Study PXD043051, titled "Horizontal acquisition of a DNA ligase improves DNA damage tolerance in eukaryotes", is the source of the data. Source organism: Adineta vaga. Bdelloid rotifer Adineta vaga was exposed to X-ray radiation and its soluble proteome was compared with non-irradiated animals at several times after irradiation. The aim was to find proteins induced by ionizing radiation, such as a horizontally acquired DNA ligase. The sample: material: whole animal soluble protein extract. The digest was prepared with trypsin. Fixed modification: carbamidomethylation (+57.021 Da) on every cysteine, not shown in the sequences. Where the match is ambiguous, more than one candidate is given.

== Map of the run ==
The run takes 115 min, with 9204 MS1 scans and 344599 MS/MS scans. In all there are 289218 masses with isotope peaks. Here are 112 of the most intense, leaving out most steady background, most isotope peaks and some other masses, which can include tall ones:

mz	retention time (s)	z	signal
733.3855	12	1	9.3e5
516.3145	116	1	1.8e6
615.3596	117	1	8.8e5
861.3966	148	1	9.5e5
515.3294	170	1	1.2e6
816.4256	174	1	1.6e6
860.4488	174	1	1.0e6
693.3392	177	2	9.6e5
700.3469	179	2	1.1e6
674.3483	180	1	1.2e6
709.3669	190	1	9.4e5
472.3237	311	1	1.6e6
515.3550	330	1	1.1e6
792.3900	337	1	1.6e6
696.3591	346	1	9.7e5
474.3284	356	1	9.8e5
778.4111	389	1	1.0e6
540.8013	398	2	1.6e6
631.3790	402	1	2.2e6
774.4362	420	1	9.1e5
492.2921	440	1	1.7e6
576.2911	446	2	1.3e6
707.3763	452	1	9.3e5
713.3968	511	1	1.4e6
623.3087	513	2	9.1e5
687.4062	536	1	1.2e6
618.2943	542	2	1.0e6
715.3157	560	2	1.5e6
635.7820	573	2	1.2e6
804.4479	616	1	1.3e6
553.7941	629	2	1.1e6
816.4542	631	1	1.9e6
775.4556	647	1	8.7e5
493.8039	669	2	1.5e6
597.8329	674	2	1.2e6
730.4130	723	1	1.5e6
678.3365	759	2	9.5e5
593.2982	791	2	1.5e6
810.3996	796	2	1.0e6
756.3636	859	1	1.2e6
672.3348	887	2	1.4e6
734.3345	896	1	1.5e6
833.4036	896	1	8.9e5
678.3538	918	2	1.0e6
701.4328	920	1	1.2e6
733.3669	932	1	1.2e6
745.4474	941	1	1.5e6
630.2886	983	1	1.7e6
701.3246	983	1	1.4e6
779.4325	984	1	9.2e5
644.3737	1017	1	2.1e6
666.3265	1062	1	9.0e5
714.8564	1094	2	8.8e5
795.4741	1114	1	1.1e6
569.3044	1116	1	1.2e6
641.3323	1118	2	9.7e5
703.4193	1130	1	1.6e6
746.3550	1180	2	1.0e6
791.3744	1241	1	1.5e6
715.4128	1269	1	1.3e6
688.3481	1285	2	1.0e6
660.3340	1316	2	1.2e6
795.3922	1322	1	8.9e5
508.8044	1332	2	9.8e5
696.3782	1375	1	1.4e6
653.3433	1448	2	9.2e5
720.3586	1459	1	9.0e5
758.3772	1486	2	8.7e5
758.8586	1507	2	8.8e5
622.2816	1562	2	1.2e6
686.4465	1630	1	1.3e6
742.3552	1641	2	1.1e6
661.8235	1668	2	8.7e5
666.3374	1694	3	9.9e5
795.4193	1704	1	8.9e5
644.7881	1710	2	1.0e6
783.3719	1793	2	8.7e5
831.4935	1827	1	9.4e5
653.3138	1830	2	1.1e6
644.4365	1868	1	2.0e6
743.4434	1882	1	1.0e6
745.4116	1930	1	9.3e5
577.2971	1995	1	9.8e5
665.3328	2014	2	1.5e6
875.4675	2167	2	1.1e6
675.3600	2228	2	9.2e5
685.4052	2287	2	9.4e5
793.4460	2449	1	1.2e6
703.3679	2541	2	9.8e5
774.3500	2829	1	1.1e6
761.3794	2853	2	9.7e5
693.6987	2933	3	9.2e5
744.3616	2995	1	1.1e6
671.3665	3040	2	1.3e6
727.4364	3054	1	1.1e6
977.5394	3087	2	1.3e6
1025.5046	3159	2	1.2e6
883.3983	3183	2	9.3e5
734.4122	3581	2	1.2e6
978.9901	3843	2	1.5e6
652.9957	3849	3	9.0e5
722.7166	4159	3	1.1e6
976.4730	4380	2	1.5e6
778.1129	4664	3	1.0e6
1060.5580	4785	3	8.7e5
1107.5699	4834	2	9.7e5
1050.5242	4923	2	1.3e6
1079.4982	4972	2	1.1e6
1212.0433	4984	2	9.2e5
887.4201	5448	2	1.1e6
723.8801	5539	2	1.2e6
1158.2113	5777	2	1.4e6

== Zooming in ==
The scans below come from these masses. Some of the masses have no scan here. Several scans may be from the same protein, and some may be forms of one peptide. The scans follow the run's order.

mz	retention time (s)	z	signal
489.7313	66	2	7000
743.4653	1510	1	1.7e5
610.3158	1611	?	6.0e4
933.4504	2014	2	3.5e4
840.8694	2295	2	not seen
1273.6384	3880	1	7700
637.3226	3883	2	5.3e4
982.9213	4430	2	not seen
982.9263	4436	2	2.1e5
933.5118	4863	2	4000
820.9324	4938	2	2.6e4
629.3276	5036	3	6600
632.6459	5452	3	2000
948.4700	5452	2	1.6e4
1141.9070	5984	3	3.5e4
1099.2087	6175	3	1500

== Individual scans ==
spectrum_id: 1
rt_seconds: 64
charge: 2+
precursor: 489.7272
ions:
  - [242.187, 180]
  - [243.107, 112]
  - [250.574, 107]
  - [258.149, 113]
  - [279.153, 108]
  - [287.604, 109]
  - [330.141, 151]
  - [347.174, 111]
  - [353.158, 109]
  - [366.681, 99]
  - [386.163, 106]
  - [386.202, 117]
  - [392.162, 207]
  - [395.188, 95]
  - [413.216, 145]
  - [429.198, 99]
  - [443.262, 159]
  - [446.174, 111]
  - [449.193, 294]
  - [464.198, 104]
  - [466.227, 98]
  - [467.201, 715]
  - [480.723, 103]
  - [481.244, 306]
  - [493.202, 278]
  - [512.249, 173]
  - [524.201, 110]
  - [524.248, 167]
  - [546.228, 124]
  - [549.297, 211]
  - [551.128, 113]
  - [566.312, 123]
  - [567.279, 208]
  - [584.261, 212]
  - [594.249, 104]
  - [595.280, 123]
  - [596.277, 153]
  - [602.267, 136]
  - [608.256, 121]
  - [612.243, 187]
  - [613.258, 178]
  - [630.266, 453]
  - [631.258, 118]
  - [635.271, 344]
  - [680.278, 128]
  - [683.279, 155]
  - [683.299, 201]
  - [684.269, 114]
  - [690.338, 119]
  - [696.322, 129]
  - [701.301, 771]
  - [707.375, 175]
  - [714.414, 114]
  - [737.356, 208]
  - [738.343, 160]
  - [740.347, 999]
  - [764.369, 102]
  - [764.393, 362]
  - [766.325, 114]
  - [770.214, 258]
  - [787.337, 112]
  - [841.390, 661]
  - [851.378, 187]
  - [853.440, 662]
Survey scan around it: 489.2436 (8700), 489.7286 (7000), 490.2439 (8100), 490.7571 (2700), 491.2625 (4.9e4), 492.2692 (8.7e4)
Ion assignments:
740.347: y6
841.390: y7 +T
353.158: b3 +HTN
467.201: b4 +N
630.266: b5 +Y
701.301: b6 +A
449.193: b4-H2O
684.269: b6-NH3
602.267: a5
480.723: precursor-H2O 2+
330.141: int TNN
493.202: int TNNY
Sequences that fit:
  HTNNYAMK (prob. 90%)
Protein: SUEL-type lectin domain-containing protein (EDS130_LOCUS10618, A0A814C7F8, Adineta ricciae)

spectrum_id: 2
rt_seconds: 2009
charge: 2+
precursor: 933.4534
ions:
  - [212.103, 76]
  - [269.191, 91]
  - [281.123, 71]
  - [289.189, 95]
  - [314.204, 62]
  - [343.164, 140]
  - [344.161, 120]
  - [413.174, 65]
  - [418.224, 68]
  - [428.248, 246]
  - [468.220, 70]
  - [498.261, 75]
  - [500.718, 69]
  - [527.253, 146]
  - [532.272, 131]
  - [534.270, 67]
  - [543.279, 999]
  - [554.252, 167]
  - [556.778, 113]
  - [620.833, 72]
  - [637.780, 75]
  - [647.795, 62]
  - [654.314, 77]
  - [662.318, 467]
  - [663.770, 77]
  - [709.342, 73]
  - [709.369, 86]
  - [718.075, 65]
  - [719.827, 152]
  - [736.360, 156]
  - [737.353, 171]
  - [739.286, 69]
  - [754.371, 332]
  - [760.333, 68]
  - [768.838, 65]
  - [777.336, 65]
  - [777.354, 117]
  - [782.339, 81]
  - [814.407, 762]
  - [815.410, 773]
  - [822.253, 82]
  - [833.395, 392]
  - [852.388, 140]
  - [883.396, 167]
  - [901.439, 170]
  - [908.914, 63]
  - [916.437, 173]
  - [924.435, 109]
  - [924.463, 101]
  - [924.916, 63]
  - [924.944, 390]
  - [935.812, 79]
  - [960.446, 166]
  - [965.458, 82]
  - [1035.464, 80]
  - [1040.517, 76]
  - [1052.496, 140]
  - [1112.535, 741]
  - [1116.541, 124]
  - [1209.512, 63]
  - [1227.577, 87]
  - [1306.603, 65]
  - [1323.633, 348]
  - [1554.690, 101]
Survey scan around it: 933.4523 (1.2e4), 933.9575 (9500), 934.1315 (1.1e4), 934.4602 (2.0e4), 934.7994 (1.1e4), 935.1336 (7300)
Ion assignments:
289.189: y3 +AAK
418.224: y4 +E
532.272: y5 +N
814.407: y8 +PAN
901.439: y9 +S
1112.535: y11 +PN
556.778: y11 2+
1323.633: y13 +PN
662.318: y13 2+
719.827: y14 2+ +D
833.395: y16 2+ +LN
314.204: b3 +SLL
428.248: b4 +N
543.279: b5 +D
754.371: b7 +PN
965.458: b9 +PN
1052.496: b10 +S
1306.603: y13-NH3
736.360: b7-H2O
737.353: b7-NH3
1035.464: b10-NH3
924.435: precursor-H2O 2+
924.944: precursor-NH3 2+
212.103: int PN
815.410: y8 13C
Sequences that fit:
  SLLNDPNPNSPANNEAAK (prob. 99%)
Protein: BRO1 domain-containing protein (JYZ213_LOCUS38109, A0A815LHC8, Adineta steineri)

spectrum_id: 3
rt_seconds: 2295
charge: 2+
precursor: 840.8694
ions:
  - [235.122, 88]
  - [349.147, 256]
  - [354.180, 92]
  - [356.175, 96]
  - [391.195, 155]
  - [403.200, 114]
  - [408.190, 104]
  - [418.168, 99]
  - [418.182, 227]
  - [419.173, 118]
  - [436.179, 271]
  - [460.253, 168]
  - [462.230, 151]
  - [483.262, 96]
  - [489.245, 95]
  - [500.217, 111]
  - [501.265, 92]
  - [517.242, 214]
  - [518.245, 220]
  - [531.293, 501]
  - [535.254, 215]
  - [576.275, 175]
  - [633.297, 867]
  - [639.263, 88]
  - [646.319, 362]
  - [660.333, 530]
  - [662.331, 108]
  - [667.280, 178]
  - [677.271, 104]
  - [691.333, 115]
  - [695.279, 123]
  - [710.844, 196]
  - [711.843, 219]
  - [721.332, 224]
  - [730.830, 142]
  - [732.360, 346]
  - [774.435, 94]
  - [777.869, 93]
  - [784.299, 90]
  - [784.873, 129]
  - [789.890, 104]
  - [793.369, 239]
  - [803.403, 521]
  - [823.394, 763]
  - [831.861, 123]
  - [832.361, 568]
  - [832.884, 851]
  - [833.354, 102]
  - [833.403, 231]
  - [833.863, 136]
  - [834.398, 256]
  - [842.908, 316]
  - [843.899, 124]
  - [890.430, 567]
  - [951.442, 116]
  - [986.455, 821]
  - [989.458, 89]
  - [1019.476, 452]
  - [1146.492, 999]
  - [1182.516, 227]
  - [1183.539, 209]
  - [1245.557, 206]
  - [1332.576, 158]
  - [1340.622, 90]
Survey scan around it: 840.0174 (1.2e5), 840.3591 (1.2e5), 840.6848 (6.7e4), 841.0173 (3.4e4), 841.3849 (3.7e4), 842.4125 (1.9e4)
Ion assignments:
460.253: y4
531.293: y5 +A
660.333: y6 +E
823.394: y7 +Y
986.455: y8 +Y
1146.492: y9 +C
1245.557: y10 +V
1332.576: y11 +S
730.830: y12 2+ +Q
349.147: b3 +YGQ
436.179: b4 +S
535.254: b5 +V
695.279: b6 +C
403.200: y7-H2O 2+
418.168: b4-H2O
517.242: b5-H2O
677.271: b6-H2O
408.190: a4
831.861: precursor-H2O 2+
832.361: precursor-NH3 2+
Sequences that fit:
  YGQSVCYYEAGVER (prob. 99%)
Protein: BRO1 domain-containing protein (JYZ213_LOCUS38109, A0A815LHC8, Adineta steineri)

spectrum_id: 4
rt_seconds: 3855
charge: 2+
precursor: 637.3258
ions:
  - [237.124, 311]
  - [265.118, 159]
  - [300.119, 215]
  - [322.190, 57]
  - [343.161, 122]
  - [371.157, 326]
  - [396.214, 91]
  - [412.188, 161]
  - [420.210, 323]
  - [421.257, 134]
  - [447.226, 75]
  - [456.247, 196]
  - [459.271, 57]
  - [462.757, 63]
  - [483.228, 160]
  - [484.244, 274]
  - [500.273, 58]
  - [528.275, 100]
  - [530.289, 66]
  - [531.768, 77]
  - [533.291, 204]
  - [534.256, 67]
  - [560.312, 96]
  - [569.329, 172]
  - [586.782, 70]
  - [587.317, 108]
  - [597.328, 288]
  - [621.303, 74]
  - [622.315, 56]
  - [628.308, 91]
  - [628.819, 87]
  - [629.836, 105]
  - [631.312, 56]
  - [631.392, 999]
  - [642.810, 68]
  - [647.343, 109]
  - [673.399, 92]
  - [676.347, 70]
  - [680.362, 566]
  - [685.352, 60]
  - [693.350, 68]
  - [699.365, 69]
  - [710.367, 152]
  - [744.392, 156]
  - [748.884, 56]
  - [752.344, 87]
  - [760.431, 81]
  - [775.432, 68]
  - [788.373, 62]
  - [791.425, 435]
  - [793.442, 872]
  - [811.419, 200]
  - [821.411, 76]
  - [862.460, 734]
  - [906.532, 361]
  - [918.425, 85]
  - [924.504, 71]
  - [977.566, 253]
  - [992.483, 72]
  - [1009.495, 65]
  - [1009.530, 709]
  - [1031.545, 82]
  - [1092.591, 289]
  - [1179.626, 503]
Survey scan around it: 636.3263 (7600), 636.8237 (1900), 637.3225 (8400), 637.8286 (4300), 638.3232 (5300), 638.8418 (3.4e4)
Ion assignments:
322.190: y2 +FR
421.257: y3 +V
631.392: y5 +PI
791.425: y6 +C
396.214: y6 2+
862.460: y7 +A
1009.530: y8 +F
265.118: b2 +TY
412.188: b3 +F
483.228: b4 +A
237.124: a2
628.819: precursor-NH3 2+
Sequences that fit:
  TYFACPIVFR (prob. 99%)
Protein: Calcipressin-like protein (XAT740_LOCUS2839, A0A813SQ20, Adineta ricciae)

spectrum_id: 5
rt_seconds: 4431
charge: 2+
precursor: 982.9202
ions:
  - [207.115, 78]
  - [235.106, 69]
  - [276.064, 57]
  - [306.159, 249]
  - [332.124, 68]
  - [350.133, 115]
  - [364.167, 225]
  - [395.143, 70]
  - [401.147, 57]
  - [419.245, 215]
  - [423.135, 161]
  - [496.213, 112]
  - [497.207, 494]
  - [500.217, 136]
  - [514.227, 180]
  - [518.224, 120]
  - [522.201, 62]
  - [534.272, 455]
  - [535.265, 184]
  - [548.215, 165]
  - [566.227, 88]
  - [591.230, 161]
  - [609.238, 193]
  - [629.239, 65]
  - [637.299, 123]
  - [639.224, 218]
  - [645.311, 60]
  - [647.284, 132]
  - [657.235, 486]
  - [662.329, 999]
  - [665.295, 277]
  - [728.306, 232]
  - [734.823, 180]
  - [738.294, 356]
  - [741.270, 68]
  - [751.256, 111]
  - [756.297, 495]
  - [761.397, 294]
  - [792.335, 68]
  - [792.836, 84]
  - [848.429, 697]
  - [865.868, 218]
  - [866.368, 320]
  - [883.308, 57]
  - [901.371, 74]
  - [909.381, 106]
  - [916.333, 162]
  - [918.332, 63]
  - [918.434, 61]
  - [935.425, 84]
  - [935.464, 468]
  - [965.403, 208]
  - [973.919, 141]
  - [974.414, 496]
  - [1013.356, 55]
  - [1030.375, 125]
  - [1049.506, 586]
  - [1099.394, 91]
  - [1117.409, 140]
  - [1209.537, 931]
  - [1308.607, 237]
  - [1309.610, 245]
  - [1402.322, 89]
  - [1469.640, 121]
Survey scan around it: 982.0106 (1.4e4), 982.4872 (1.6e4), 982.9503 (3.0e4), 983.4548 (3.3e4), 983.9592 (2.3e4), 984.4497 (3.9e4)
Ion assignments:
306.159: y2 +MR
419.245: y3 +L
534.272: y4 +D
662.329: y5 +Q
761.397: y6 +V
848.429: y7 +S
935.464: y8 +S
1049.506: y9 +N
1209.537: y10 +C
1308.607: y11 +V
734.823: y12 2+ +C
792.335: y13 2+ +D
865.868: y14 2+ +F
909.381: y15 2+ +S
235.106: b2 +FS
497.207: b4 +FD
657.235: b5 +C
756.297: b6 +V
916.333: b7 +C
1030.375: b8 +N
1117.409: b9 +S
918.434: y8-NH3
364.167: b3-H2O
639.224: b5-H2O
738.294: b6-H2O
1013.356: b8-NH3
1099.394: b9-H2O
207.115: a2
629.239: a5
728.306: a6
973.919: precursor-H2O 2+
974.414: precursor-NH3 2+
276.064: int DC
332.124: int SFD-H2O
350.133: int SFD
423.135: int FDC
522.201: int FDCV
792.836: y13 2+ 13C
866.368: y14 2+ 13C
1309.610: y11 13C
Sequences that fit:
  FSFDCVCNSSVQDLMR (prob. 75%)
  other (prob. 25%)

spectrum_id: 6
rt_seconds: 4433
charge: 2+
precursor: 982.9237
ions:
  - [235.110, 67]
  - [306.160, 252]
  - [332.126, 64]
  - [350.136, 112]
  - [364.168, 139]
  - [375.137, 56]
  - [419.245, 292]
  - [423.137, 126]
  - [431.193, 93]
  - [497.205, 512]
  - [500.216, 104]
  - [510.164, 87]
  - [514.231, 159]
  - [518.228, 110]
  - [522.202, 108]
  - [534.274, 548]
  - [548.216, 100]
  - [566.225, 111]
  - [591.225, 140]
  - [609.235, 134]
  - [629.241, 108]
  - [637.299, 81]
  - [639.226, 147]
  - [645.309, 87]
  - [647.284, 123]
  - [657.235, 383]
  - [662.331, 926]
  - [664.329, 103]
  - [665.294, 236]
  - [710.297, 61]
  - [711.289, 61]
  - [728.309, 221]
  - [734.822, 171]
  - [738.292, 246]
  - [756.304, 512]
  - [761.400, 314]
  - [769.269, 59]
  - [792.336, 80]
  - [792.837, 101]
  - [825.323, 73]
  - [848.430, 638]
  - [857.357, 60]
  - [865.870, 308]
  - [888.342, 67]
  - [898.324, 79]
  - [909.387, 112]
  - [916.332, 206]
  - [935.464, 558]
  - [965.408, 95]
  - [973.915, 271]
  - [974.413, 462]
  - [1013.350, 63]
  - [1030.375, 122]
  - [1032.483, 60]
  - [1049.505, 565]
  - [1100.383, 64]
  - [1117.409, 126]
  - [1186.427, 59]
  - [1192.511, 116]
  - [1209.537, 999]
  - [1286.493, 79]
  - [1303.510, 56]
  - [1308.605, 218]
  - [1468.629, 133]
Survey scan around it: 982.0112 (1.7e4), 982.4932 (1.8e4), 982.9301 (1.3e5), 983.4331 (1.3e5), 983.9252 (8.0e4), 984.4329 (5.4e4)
Ion assignments:
306.160: y2 +MR
419.245: y3 +L
534.274: y4 +D
662.331: y5 +Q
761.400: y6 +V
848.430: y7 +S
935.464: y8 +S
1049.505: y9 +N
1209.537: y10 +C
1308.605: y11 +V
1468.629: y12 +C
734.822: y12 2+
792.336: y13 2+ +D
865.870: y14 2+ +F
909.387: y15 2+ +S
235.110: b2 +FS
497.205: b4 +FD
657.235: b5 +C
756.304: b6 +V
916.332: b7 +C
1030.375: b8 +N
1117.409: b9 +S
1303.510: b11 +SV
645.309: y5-NH3
1032.483: y9-NH3
1192.511: y10-NH3
857.357: y14-NH3 2+
364.168: b3-H2O
639.226: b5-H2O
738.292: b6-H2O
898.324: b7-H2O
1013.350: b8-NH3
1100.383: b9-NH3
1186.427: b10-H2O
1286.493: b11-NH3
629.241: a5
728.309: a6
888.342: a7
973.915: precursor-H2O 2+
974.413: precursor-NH3 2+
332.126: int SFD-H2O
350.136: int SFD
375.137: int DCV
423.137: int FDC
510.164: int SFDC
522.202: int FDCV
792.837: y13 2+ 13C
Sequences that fit:
  FSFDCVCNSSVQDLMR (prob. 75%)
  other (prob. 25%)

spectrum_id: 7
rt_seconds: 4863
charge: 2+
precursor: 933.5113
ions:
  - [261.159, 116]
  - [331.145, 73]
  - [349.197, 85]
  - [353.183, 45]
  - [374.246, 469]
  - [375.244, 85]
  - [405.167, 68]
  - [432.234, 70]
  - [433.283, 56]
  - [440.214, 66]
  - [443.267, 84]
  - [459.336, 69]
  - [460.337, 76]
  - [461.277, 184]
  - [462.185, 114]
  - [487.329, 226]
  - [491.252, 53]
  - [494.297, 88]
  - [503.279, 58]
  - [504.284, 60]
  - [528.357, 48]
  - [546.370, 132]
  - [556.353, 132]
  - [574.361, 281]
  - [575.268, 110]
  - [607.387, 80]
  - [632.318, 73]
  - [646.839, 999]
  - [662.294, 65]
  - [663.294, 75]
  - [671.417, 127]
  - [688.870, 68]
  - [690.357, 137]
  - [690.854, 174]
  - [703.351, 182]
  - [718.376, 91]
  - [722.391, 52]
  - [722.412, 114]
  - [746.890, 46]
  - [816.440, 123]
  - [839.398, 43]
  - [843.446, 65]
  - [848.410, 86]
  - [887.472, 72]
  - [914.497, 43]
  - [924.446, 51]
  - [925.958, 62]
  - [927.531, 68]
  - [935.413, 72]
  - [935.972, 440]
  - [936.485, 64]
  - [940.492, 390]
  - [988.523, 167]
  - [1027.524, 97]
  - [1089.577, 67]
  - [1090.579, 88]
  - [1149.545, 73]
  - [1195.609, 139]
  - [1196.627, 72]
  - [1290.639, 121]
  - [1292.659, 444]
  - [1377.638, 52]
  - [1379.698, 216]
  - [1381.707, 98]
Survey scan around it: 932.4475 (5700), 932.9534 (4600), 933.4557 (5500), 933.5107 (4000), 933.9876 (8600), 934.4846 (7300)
Ion assignments:
843.446: y7
940.492: y8 +P
1027.524: y9 +S
1195.609: y11 +PA
1292.659: y12 +P
646.839: y12 2+
1379.698: y13 +S
690.357: y13 2+
746.890: y14 2+ +I
261.159: b2 +LF
374.246: b3 +L
487.329: b4 +I
574.361: b5 +S
671.417: b6 +P
556.353: b5-H2O
459.336: a4
546.370: a5
353.183: int SPPA
461.277: int FLIS
690.854: y13 2+ 13C
Sequences that fit:
  LFLISPPASPPVGWEQK (prob. 99%)
Protein: Calcipressin-like protein (XAT740_LOCUS2839, A0A813SQ20, Adineta ricciae)
Probable co-eluting peptide: AVCMLSNTTAIAEAWAR (2+, m/z 932.96): b3 331.145, y3 432.234, b4 462.185, b5 575.268, y5 632.318, y6 703.351, y7 816.440, y8 887.472, y9 988.523, y10 1089.577, y12 1290.639

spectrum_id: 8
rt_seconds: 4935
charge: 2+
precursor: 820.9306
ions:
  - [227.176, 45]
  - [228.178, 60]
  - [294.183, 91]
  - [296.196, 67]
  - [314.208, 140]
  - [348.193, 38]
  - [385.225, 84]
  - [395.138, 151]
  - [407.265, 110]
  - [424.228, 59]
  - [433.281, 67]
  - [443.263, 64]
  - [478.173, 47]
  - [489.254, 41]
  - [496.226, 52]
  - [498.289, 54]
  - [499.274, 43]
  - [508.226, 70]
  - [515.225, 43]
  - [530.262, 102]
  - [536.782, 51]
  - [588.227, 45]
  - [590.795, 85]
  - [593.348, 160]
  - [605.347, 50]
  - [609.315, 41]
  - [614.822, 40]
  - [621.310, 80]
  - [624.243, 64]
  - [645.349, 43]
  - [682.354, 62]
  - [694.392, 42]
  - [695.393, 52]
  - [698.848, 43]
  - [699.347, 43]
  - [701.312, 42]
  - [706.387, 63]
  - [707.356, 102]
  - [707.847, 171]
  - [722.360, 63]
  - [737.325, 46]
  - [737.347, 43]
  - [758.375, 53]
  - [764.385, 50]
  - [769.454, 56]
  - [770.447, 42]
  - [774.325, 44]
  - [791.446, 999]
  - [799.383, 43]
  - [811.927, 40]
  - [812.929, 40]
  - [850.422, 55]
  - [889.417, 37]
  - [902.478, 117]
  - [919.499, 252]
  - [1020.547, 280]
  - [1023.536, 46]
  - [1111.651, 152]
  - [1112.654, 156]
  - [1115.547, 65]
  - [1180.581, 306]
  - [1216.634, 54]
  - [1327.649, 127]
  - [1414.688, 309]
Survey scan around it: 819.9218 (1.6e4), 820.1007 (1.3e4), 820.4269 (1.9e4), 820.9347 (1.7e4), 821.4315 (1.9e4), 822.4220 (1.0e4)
Ion assignments:
294.183: y2 +FK
407.265: y3 +L
593.348: y4 +W
694.392: y5 +T
791.446: y6 +P
919.499: y7 +Q
1020.547: y8 +T
1180.581: y9 +C
590.795: y9 2+
1327.649: y10 +F
1414.688: y11 +S
707.847: y11 2+
764.385: y12 2+ +I
227.176: b2 +II
314.208: b3 +S
621.310: b5 +FC
722.360: b6 +T
850.422: b7 +Q
902.478: y7-NH3
698.848: y11-H2O 2+
296.196: b3-H2O
443.263: b4-H2O
811.927: precursor-H2O 2+
348.193: int ISF
395.138: int SFC
508.226: int ISFC
699.347: y11-H2O 2+ 13C
Sequences that fit:
  IISFCTQPTWLFK (prob. 99%)
Protein: SUEL-type lectin domain-containing protein (EDS130_LOCUS10618, A0A814C7F8, Adineta ricciae)

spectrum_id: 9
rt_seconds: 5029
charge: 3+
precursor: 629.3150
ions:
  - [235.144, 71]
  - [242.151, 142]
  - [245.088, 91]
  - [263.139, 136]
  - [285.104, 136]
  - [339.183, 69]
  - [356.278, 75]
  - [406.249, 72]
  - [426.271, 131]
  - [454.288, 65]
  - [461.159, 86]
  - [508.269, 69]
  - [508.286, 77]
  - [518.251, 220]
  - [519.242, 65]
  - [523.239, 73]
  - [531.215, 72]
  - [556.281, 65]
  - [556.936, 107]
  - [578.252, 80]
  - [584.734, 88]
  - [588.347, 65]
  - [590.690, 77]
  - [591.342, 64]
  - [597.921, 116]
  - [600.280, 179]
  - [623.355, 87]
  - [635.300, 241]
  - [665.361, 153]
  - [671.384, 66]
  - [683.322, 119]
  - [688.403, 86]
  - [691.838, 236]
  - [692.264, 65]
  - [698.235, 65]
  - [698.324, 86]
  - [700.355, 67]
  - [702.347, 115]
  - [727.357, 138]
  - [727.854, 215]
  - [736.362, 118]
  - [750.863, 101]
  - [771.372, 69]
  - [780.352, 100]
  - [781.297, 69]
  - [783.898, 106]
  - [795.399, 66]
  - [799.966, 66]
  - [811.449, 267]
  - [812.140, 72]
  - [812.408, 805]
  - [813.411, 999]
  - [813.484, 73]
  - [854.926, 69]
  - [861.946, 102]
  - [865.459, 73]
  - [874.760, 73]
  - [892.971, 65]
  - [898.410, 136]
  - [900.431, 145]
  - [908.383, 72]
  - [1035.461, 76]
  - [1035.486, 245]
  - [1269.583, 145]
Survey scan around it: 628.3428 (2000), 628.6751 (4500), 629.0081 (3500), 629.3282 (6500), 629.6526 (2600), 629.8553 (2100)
Ion assignments: -
Sequences that fit: no confident match

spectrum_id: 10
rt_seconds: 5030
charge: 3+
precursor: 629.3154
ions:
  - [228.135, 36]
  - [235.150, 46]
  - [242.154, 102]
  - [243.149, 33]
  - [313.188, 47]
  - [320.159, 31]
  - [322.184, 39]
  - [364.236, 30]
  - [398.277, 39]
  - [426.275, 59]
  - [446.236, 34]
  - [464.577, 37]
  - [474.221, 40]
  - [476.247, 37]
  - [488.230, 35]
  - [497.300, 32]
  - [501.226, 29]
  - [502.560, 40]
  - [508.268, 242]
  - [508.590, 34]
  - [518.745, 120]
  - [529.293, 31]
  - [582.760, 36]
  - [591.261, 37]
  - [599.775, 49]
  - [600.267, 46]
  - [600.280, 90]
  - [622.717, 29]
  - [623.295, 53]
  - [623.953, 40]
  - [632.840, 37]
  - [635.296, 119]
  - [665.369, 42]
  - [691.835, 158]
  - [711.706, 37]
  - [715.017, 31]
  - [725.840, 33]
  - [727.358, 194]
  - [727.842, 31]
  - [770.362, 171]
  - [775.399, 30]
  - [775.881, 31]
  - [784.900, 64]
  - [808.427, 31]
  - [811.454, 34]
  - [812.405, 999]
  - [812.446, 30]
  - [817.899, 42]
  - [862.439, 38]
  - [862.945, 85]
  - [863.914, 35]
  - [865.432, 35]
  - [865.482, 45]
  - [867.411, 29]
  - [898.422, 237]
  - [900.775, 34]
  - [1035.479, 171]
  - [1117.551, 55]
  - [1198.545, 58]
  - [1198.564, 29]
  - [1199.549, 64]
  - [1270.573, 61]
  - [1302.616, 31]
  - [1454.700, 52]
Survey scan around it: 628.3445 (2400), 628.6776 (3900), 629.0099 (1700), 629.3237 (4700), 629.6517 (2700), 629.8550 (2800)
Ion assignments:
322.184: y2 +FR
508.268: y3 +W
623.295: y4 +D
770.362: y5 +F
898.422: y6 +Q
1198.545: y8 +FH[Oxidation]
599.775: y8 2+
635.296: y9 2+ +A
691.835: y10 2+ +L
727.358: y11 2+ +A
812.405: y13 2+ +GL
320.159: b3 +YVG
591.261: y8-NH3 2+
1199.549: y8 13C
Sequences that fit:
  YVGLALAFH[Oxidation]QFDWFR (prob. 35%)
  other (prob. 65%)
Protein: SUEL-type lectin domain-containing protein (EDS130_LOCUS10618, A0A814C7F8, Adineta ricciae), if the peptide is right

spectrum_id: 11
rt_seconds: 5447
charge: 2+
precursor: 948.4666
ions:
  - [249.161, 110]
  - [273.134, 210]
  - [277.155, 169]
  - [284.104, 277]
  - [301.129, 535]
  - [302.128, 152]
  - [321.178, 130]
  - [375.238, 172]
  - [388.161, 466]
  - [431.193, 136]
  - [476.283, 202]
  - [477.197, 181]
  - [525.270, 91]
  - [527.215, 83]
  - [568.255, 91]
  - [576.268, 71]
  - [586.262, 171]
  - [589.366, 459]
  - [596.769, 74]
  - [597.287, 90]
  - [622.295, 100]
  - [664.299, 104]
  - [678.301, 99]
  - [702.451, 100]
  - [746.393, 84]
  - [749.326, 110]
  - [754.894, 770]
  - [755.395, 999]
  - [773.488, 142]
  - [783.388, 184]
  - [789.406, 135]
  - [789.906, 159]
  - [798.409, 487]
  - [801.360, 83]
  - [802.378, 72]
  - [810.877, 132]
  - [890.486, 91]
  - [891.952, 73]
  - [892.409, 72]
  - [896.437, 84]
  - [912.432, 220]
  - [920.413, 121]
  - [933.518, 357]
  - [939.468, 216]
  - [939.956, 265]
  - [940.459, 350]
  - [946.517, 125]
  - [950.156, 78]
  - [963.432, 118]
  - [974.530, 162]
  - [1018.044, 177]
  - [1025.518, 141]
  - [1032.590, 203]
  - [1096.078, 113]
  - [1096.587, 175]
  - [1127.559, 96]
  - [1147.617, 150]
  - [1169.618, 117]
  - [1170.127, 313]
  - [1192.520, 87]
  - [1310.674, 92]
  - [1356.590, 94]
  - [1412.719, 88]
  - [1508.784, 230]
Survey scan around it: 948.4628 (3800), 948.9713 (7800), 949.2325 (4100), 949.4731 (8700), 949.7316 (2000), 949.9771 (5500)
Ion assignments:
375.238: y3 +SIR
476.283: y4 +T
589.366: y5 +L
702.451: y6 +I
773.488: y7 +A
933.518: y8 +C
1032.590: y9 +V
1147.617: y10 +D
1310.674: y11 +Y
1508.784: y13 +PT
754.894: y13 2+
798.409: y14 2+ +S
301.129: b2 +NW
388.161: b3 +S
586.262: b5 +PT
749.326: b6 +Y
789.406: y14-H2O 2+
284.104: b2-NH3
568.255: b5-H2O
273.134: a2
939.468: precursor-H2O 2+
939.956: precursor-NH3 2+
477.197: int PTYD
576.268: int PTYDV
755.395: y13 2+ 13C
789.906: y14-H2O 2+ 13C
940.459: precursor-NH3 2+ 13C
Sequences that fit:
  NWSPTYDVCAILTSIR (prob. 99%)
Protein: BRO1 domain-containing protein (JYZ213_LOCUS38109, A0A815LHC8, Adineta steineri)

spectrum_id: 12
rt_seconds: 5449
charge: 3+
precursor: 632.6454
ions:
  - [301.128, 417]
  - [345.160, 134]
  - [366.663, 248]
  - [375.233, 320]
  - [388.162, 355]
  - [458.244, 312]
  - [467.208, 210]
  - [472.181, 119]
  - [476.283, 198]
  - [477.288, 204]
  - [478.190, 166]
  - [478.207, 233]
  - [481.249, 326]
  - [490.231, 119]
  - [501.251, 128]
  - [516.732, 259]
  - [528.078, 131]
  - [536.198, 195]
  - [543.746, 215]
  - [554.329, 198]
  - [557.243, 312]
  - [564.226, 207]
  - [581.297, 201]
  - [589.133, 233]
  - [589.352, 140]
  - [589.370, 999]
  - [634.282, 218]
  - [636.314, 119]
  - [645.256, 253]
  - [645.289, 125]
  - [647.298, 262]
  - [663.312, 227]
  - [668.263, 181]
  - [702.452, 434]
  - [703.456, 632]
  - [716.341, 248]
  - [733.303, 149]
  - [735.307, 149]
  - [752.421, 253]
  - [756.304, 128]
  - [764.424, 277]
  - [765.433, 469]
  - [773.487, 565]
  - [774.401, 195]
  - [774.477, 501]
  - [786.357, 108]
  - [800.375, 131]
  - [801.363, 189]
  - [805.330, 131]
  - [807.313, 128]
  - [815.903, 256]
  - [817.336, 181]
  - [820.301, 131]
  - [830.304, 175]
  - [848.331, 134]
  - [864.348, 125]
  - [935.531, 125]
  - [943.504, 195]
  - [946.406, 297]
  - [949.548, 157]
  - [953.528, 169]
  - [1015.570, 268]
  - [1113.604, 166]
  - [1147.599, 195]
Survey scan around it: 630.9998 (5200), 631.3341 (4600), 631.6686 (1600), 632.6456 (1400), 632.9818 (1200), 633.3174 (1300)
The same neutral mass as scan 11, in a different charge state and at about the same time. The peaks in common include scan 11's b2, b3, y3, y4, y5, y6, y7 and y10.
Ion assignments:
375.233: y3 +SIR
476.283: y4 +T
589.370: y5 +L
702.452: y6 +I
773.487: y7 +A
1147.599: y10 +DVC
301.128: b2 +NW
388.162: b3 +S
864.348: b7
1015.570: y9-NH3
467.208: b4-H2O
946.406: b8-NH3
345.160: int CAI
458.244: int CAIL
Sequences that fit:
  NWSPTYDVCAILTSIR (prob. 99%)
Protein: BRO1 domain-containing protein (JYZ213_LOCUS38109, A0A815LHC8, Adineta steineri)

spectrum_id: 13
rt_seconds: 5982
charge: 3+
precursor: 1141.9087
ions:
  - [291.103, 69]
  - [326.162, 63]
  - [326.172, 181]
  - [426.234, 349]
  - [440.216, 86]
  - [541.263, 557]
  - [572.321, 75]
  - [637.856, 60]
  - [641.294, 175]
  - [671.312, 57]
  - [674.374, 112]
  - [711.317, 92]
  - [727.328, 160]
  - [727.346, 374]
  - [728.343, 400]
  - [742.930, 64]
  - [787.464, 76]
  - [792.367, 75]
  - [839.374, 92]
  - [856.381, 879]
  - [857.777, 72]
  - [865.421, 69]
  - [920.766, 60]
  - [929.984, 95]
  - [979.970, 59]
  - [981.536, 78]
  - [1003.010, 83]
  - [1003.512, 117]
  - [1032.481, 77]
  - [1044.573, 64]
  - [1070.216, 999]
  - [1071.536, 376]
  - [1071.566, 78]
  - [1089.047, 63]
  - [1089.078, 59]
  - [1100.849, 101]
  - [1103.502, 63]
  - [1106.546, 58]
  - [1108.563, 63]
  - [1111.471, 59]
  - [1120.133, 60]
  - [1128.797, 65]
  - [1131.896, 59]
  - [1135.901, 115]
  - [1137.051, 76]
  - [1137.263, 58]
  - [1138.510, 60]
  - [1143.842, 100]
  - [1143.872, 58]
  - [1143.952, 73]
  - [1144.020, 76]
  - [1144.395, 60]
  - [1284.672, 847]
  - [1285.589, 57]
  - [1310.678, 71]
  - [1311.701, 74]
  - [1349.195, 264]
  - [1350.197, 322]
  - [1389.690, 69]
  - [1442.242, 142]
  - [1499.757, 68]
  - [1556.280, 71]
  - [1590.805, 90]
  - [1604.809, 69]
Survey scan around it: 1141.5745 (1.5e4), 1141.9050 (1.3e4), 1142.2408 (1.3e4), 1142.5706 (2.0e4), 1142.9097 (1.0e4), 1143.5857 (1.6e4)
Ion assignments:
674.374: y5
787.464: y6 +I
1044.573: y8 +EQ
572.321: y9 2+ +V
981.536: y16 2+
1089.078: y18 2+ +SQ
1284.672: y21 2+ +PFF
1349.195: y22 2+ +E
1442.242: y23 2+ +W
1499.757: y24 2+ +D
1556.280: y25 2+ +L
1604.809: y26 2+ +P
1070.216: y26 3+
426.234: b4
541.263: b5 +D
727.346: b6 +W
856.381: b7 +E
1135.901: precursor-H2O 3+
326.172: int PLD
440.216: int NPLD
641.294: int PLDWE
Sequences that fit:
  TNPLDWEPFFSQLDTFTLQVEQIEEIRK (prob. 90%)
Protein: SUEL-type lectin domain-containing protein (EDS130_LOCUS10618, A0A814C7F8, Adineta ricciae)

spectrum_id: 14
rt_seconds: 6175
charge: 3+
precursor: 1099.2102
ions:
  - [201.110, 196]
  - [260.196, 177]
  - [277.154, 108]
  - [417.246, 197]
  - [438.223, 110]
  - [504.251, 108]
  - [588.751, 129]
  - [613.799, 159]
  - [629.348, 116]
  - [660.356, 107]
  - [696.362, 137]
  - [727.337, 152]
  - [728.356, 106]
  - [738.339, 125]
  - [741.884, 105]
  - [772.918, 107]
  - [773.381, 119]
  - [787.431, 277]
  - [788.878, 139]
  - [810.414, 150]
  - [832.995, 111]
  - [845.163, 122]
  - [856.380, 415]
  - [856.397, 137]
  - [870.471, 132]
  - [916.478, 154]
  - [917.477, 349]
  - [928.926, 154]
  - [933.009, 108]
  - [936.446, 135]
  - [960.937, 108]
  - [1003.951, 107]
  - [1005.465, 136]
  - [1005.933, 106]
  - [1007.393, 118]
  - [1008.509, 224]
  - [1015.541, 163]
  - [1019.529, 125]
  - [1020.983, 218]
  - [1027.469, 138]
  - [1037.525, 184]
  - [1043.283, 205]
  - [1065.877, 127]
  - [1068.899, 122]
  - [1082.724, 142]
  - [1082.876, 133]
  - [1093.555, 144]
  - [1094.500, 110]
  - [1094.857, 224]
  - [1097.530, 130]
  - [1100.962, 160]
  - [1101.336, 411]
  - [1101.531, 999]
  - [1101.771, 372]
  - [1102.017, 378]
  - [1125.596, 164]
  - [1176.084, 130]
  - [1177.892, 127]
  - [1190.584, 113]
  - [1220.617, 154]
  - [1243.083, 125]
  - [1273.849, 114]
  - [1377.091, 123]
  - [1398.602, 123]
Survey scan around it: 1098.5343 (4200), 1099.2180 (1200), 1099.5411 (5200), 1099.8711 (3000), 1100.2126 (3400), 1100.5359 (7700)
Compared with scan 13, this peptide measures about 128.10 Da lighter. Shared peaks include that scan's b6 and b7. Shifted by that mass, divided by the ion's charge: that scan's y8 to 916.478 (y7 here), y16 2+ to 917.477 (y15 2+ here), y21 2+ to 1220.617 (y20 2+ here).
Ion assignments:
417.246: y3 +EIR
787.431: y6 +QIE
916.478: y7 +E
1015.541: y8 +V
917.477: y15 2+
1220.617: y20 2+
727.337: b6
856.380: b7 +E
1125.596: y9-H2O
Sequences that fit:
  TNPLDWEPFFSQLDTFTLQVEQIEEIR (prob. 90%)
Protein: SUEL-type lectin domain-containing protein (EDS130_LOCUS10618, A0A814C7F8, Adineta ricciae)

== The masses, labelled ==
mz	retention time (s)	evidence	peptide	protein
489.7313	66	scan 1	HTNNYAMK	SUEL-type lectin domain-containing protein (A0A814C7F8)
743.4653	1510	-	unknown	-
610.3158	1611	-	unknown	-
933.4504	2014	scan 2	SLLNDPNPNSPANNEAAK	BRO1 domain-containing protein (A0A815LHC8)
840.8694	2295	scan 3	YGQSVCYYEAGVER	BRO1 domain-containing protein (A0A815LHC8)
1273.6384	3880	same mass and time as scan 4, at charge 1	TYFACPIVFR	Calcipressin-like protein (A0A813SQ20)
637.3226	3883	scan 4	TYFACPIVFR	Calcipressin-like protein (A0A813SQ20)
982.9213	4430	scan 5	FSFDCVCNSSVQDLMR (uncertain)	-
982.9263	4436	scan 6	FSFDCVCNSSVQDLMR (uncertain)	-
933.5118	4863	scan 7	LFLISPPASPPVGWEQK	Calcipressin-like protein (A0A813SQ20)
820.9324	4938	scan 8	IISFCTQPTWLFK	SUEL-type lectin domain-containing protein (A0A814C7F8)
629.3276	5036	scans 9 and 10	YVGLALAFH[Oxidation]QFDWFR (only a guess)	SUEL-type lectin domain-containing protein (A0A814C7F8), if the peptide is right
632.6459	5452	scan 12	NWSPTYDVCAILTSIR	BRO1 domain-containing protein (A0A815LHC8)
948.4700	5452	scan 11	NWSPTYDVCAILTSIR	BRO1 domain-containing protein (A0A815LHC8)
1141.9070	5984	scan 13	TNPLDWEPFFSQLDTFTLQVEQIEEIRK	SUEL-type lectin domain-containing protein (A0A814C7F8)
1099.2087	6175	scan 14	TNPLDWEPFFSQLDTFTLQVEQIEEIR	SUEL-type lectin domain-containing protein (A0A814C7F8)

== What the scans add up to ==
- Scans 1, 8, 13 and 14: 4 peptides of SUEL-type lectin domain-containing protein (EDS130_LOCUS10618, A0A814C7F8, Adineta ricciae). These scans cover residues 229-241, 339-346 and 390-417 of its 615 residues. Scan 10 may belong here too.
- Scans 2, 3, 11 and 12: 3 peptides of BRO1 domain-containing protein (JYZ213_LOCUS38109, A0A815LHC8, Adineta steineri). These scans cover residues 266-279 and 519-552 of its 631 residues.
- Scans 4 and 7: 2 peptides of Calcipressin-like protein (XAT740_LOCUS2839, A0A813SQ20, Adineta ricciae). These scans cover residues 139-148 and 164-180 of its 254 residues.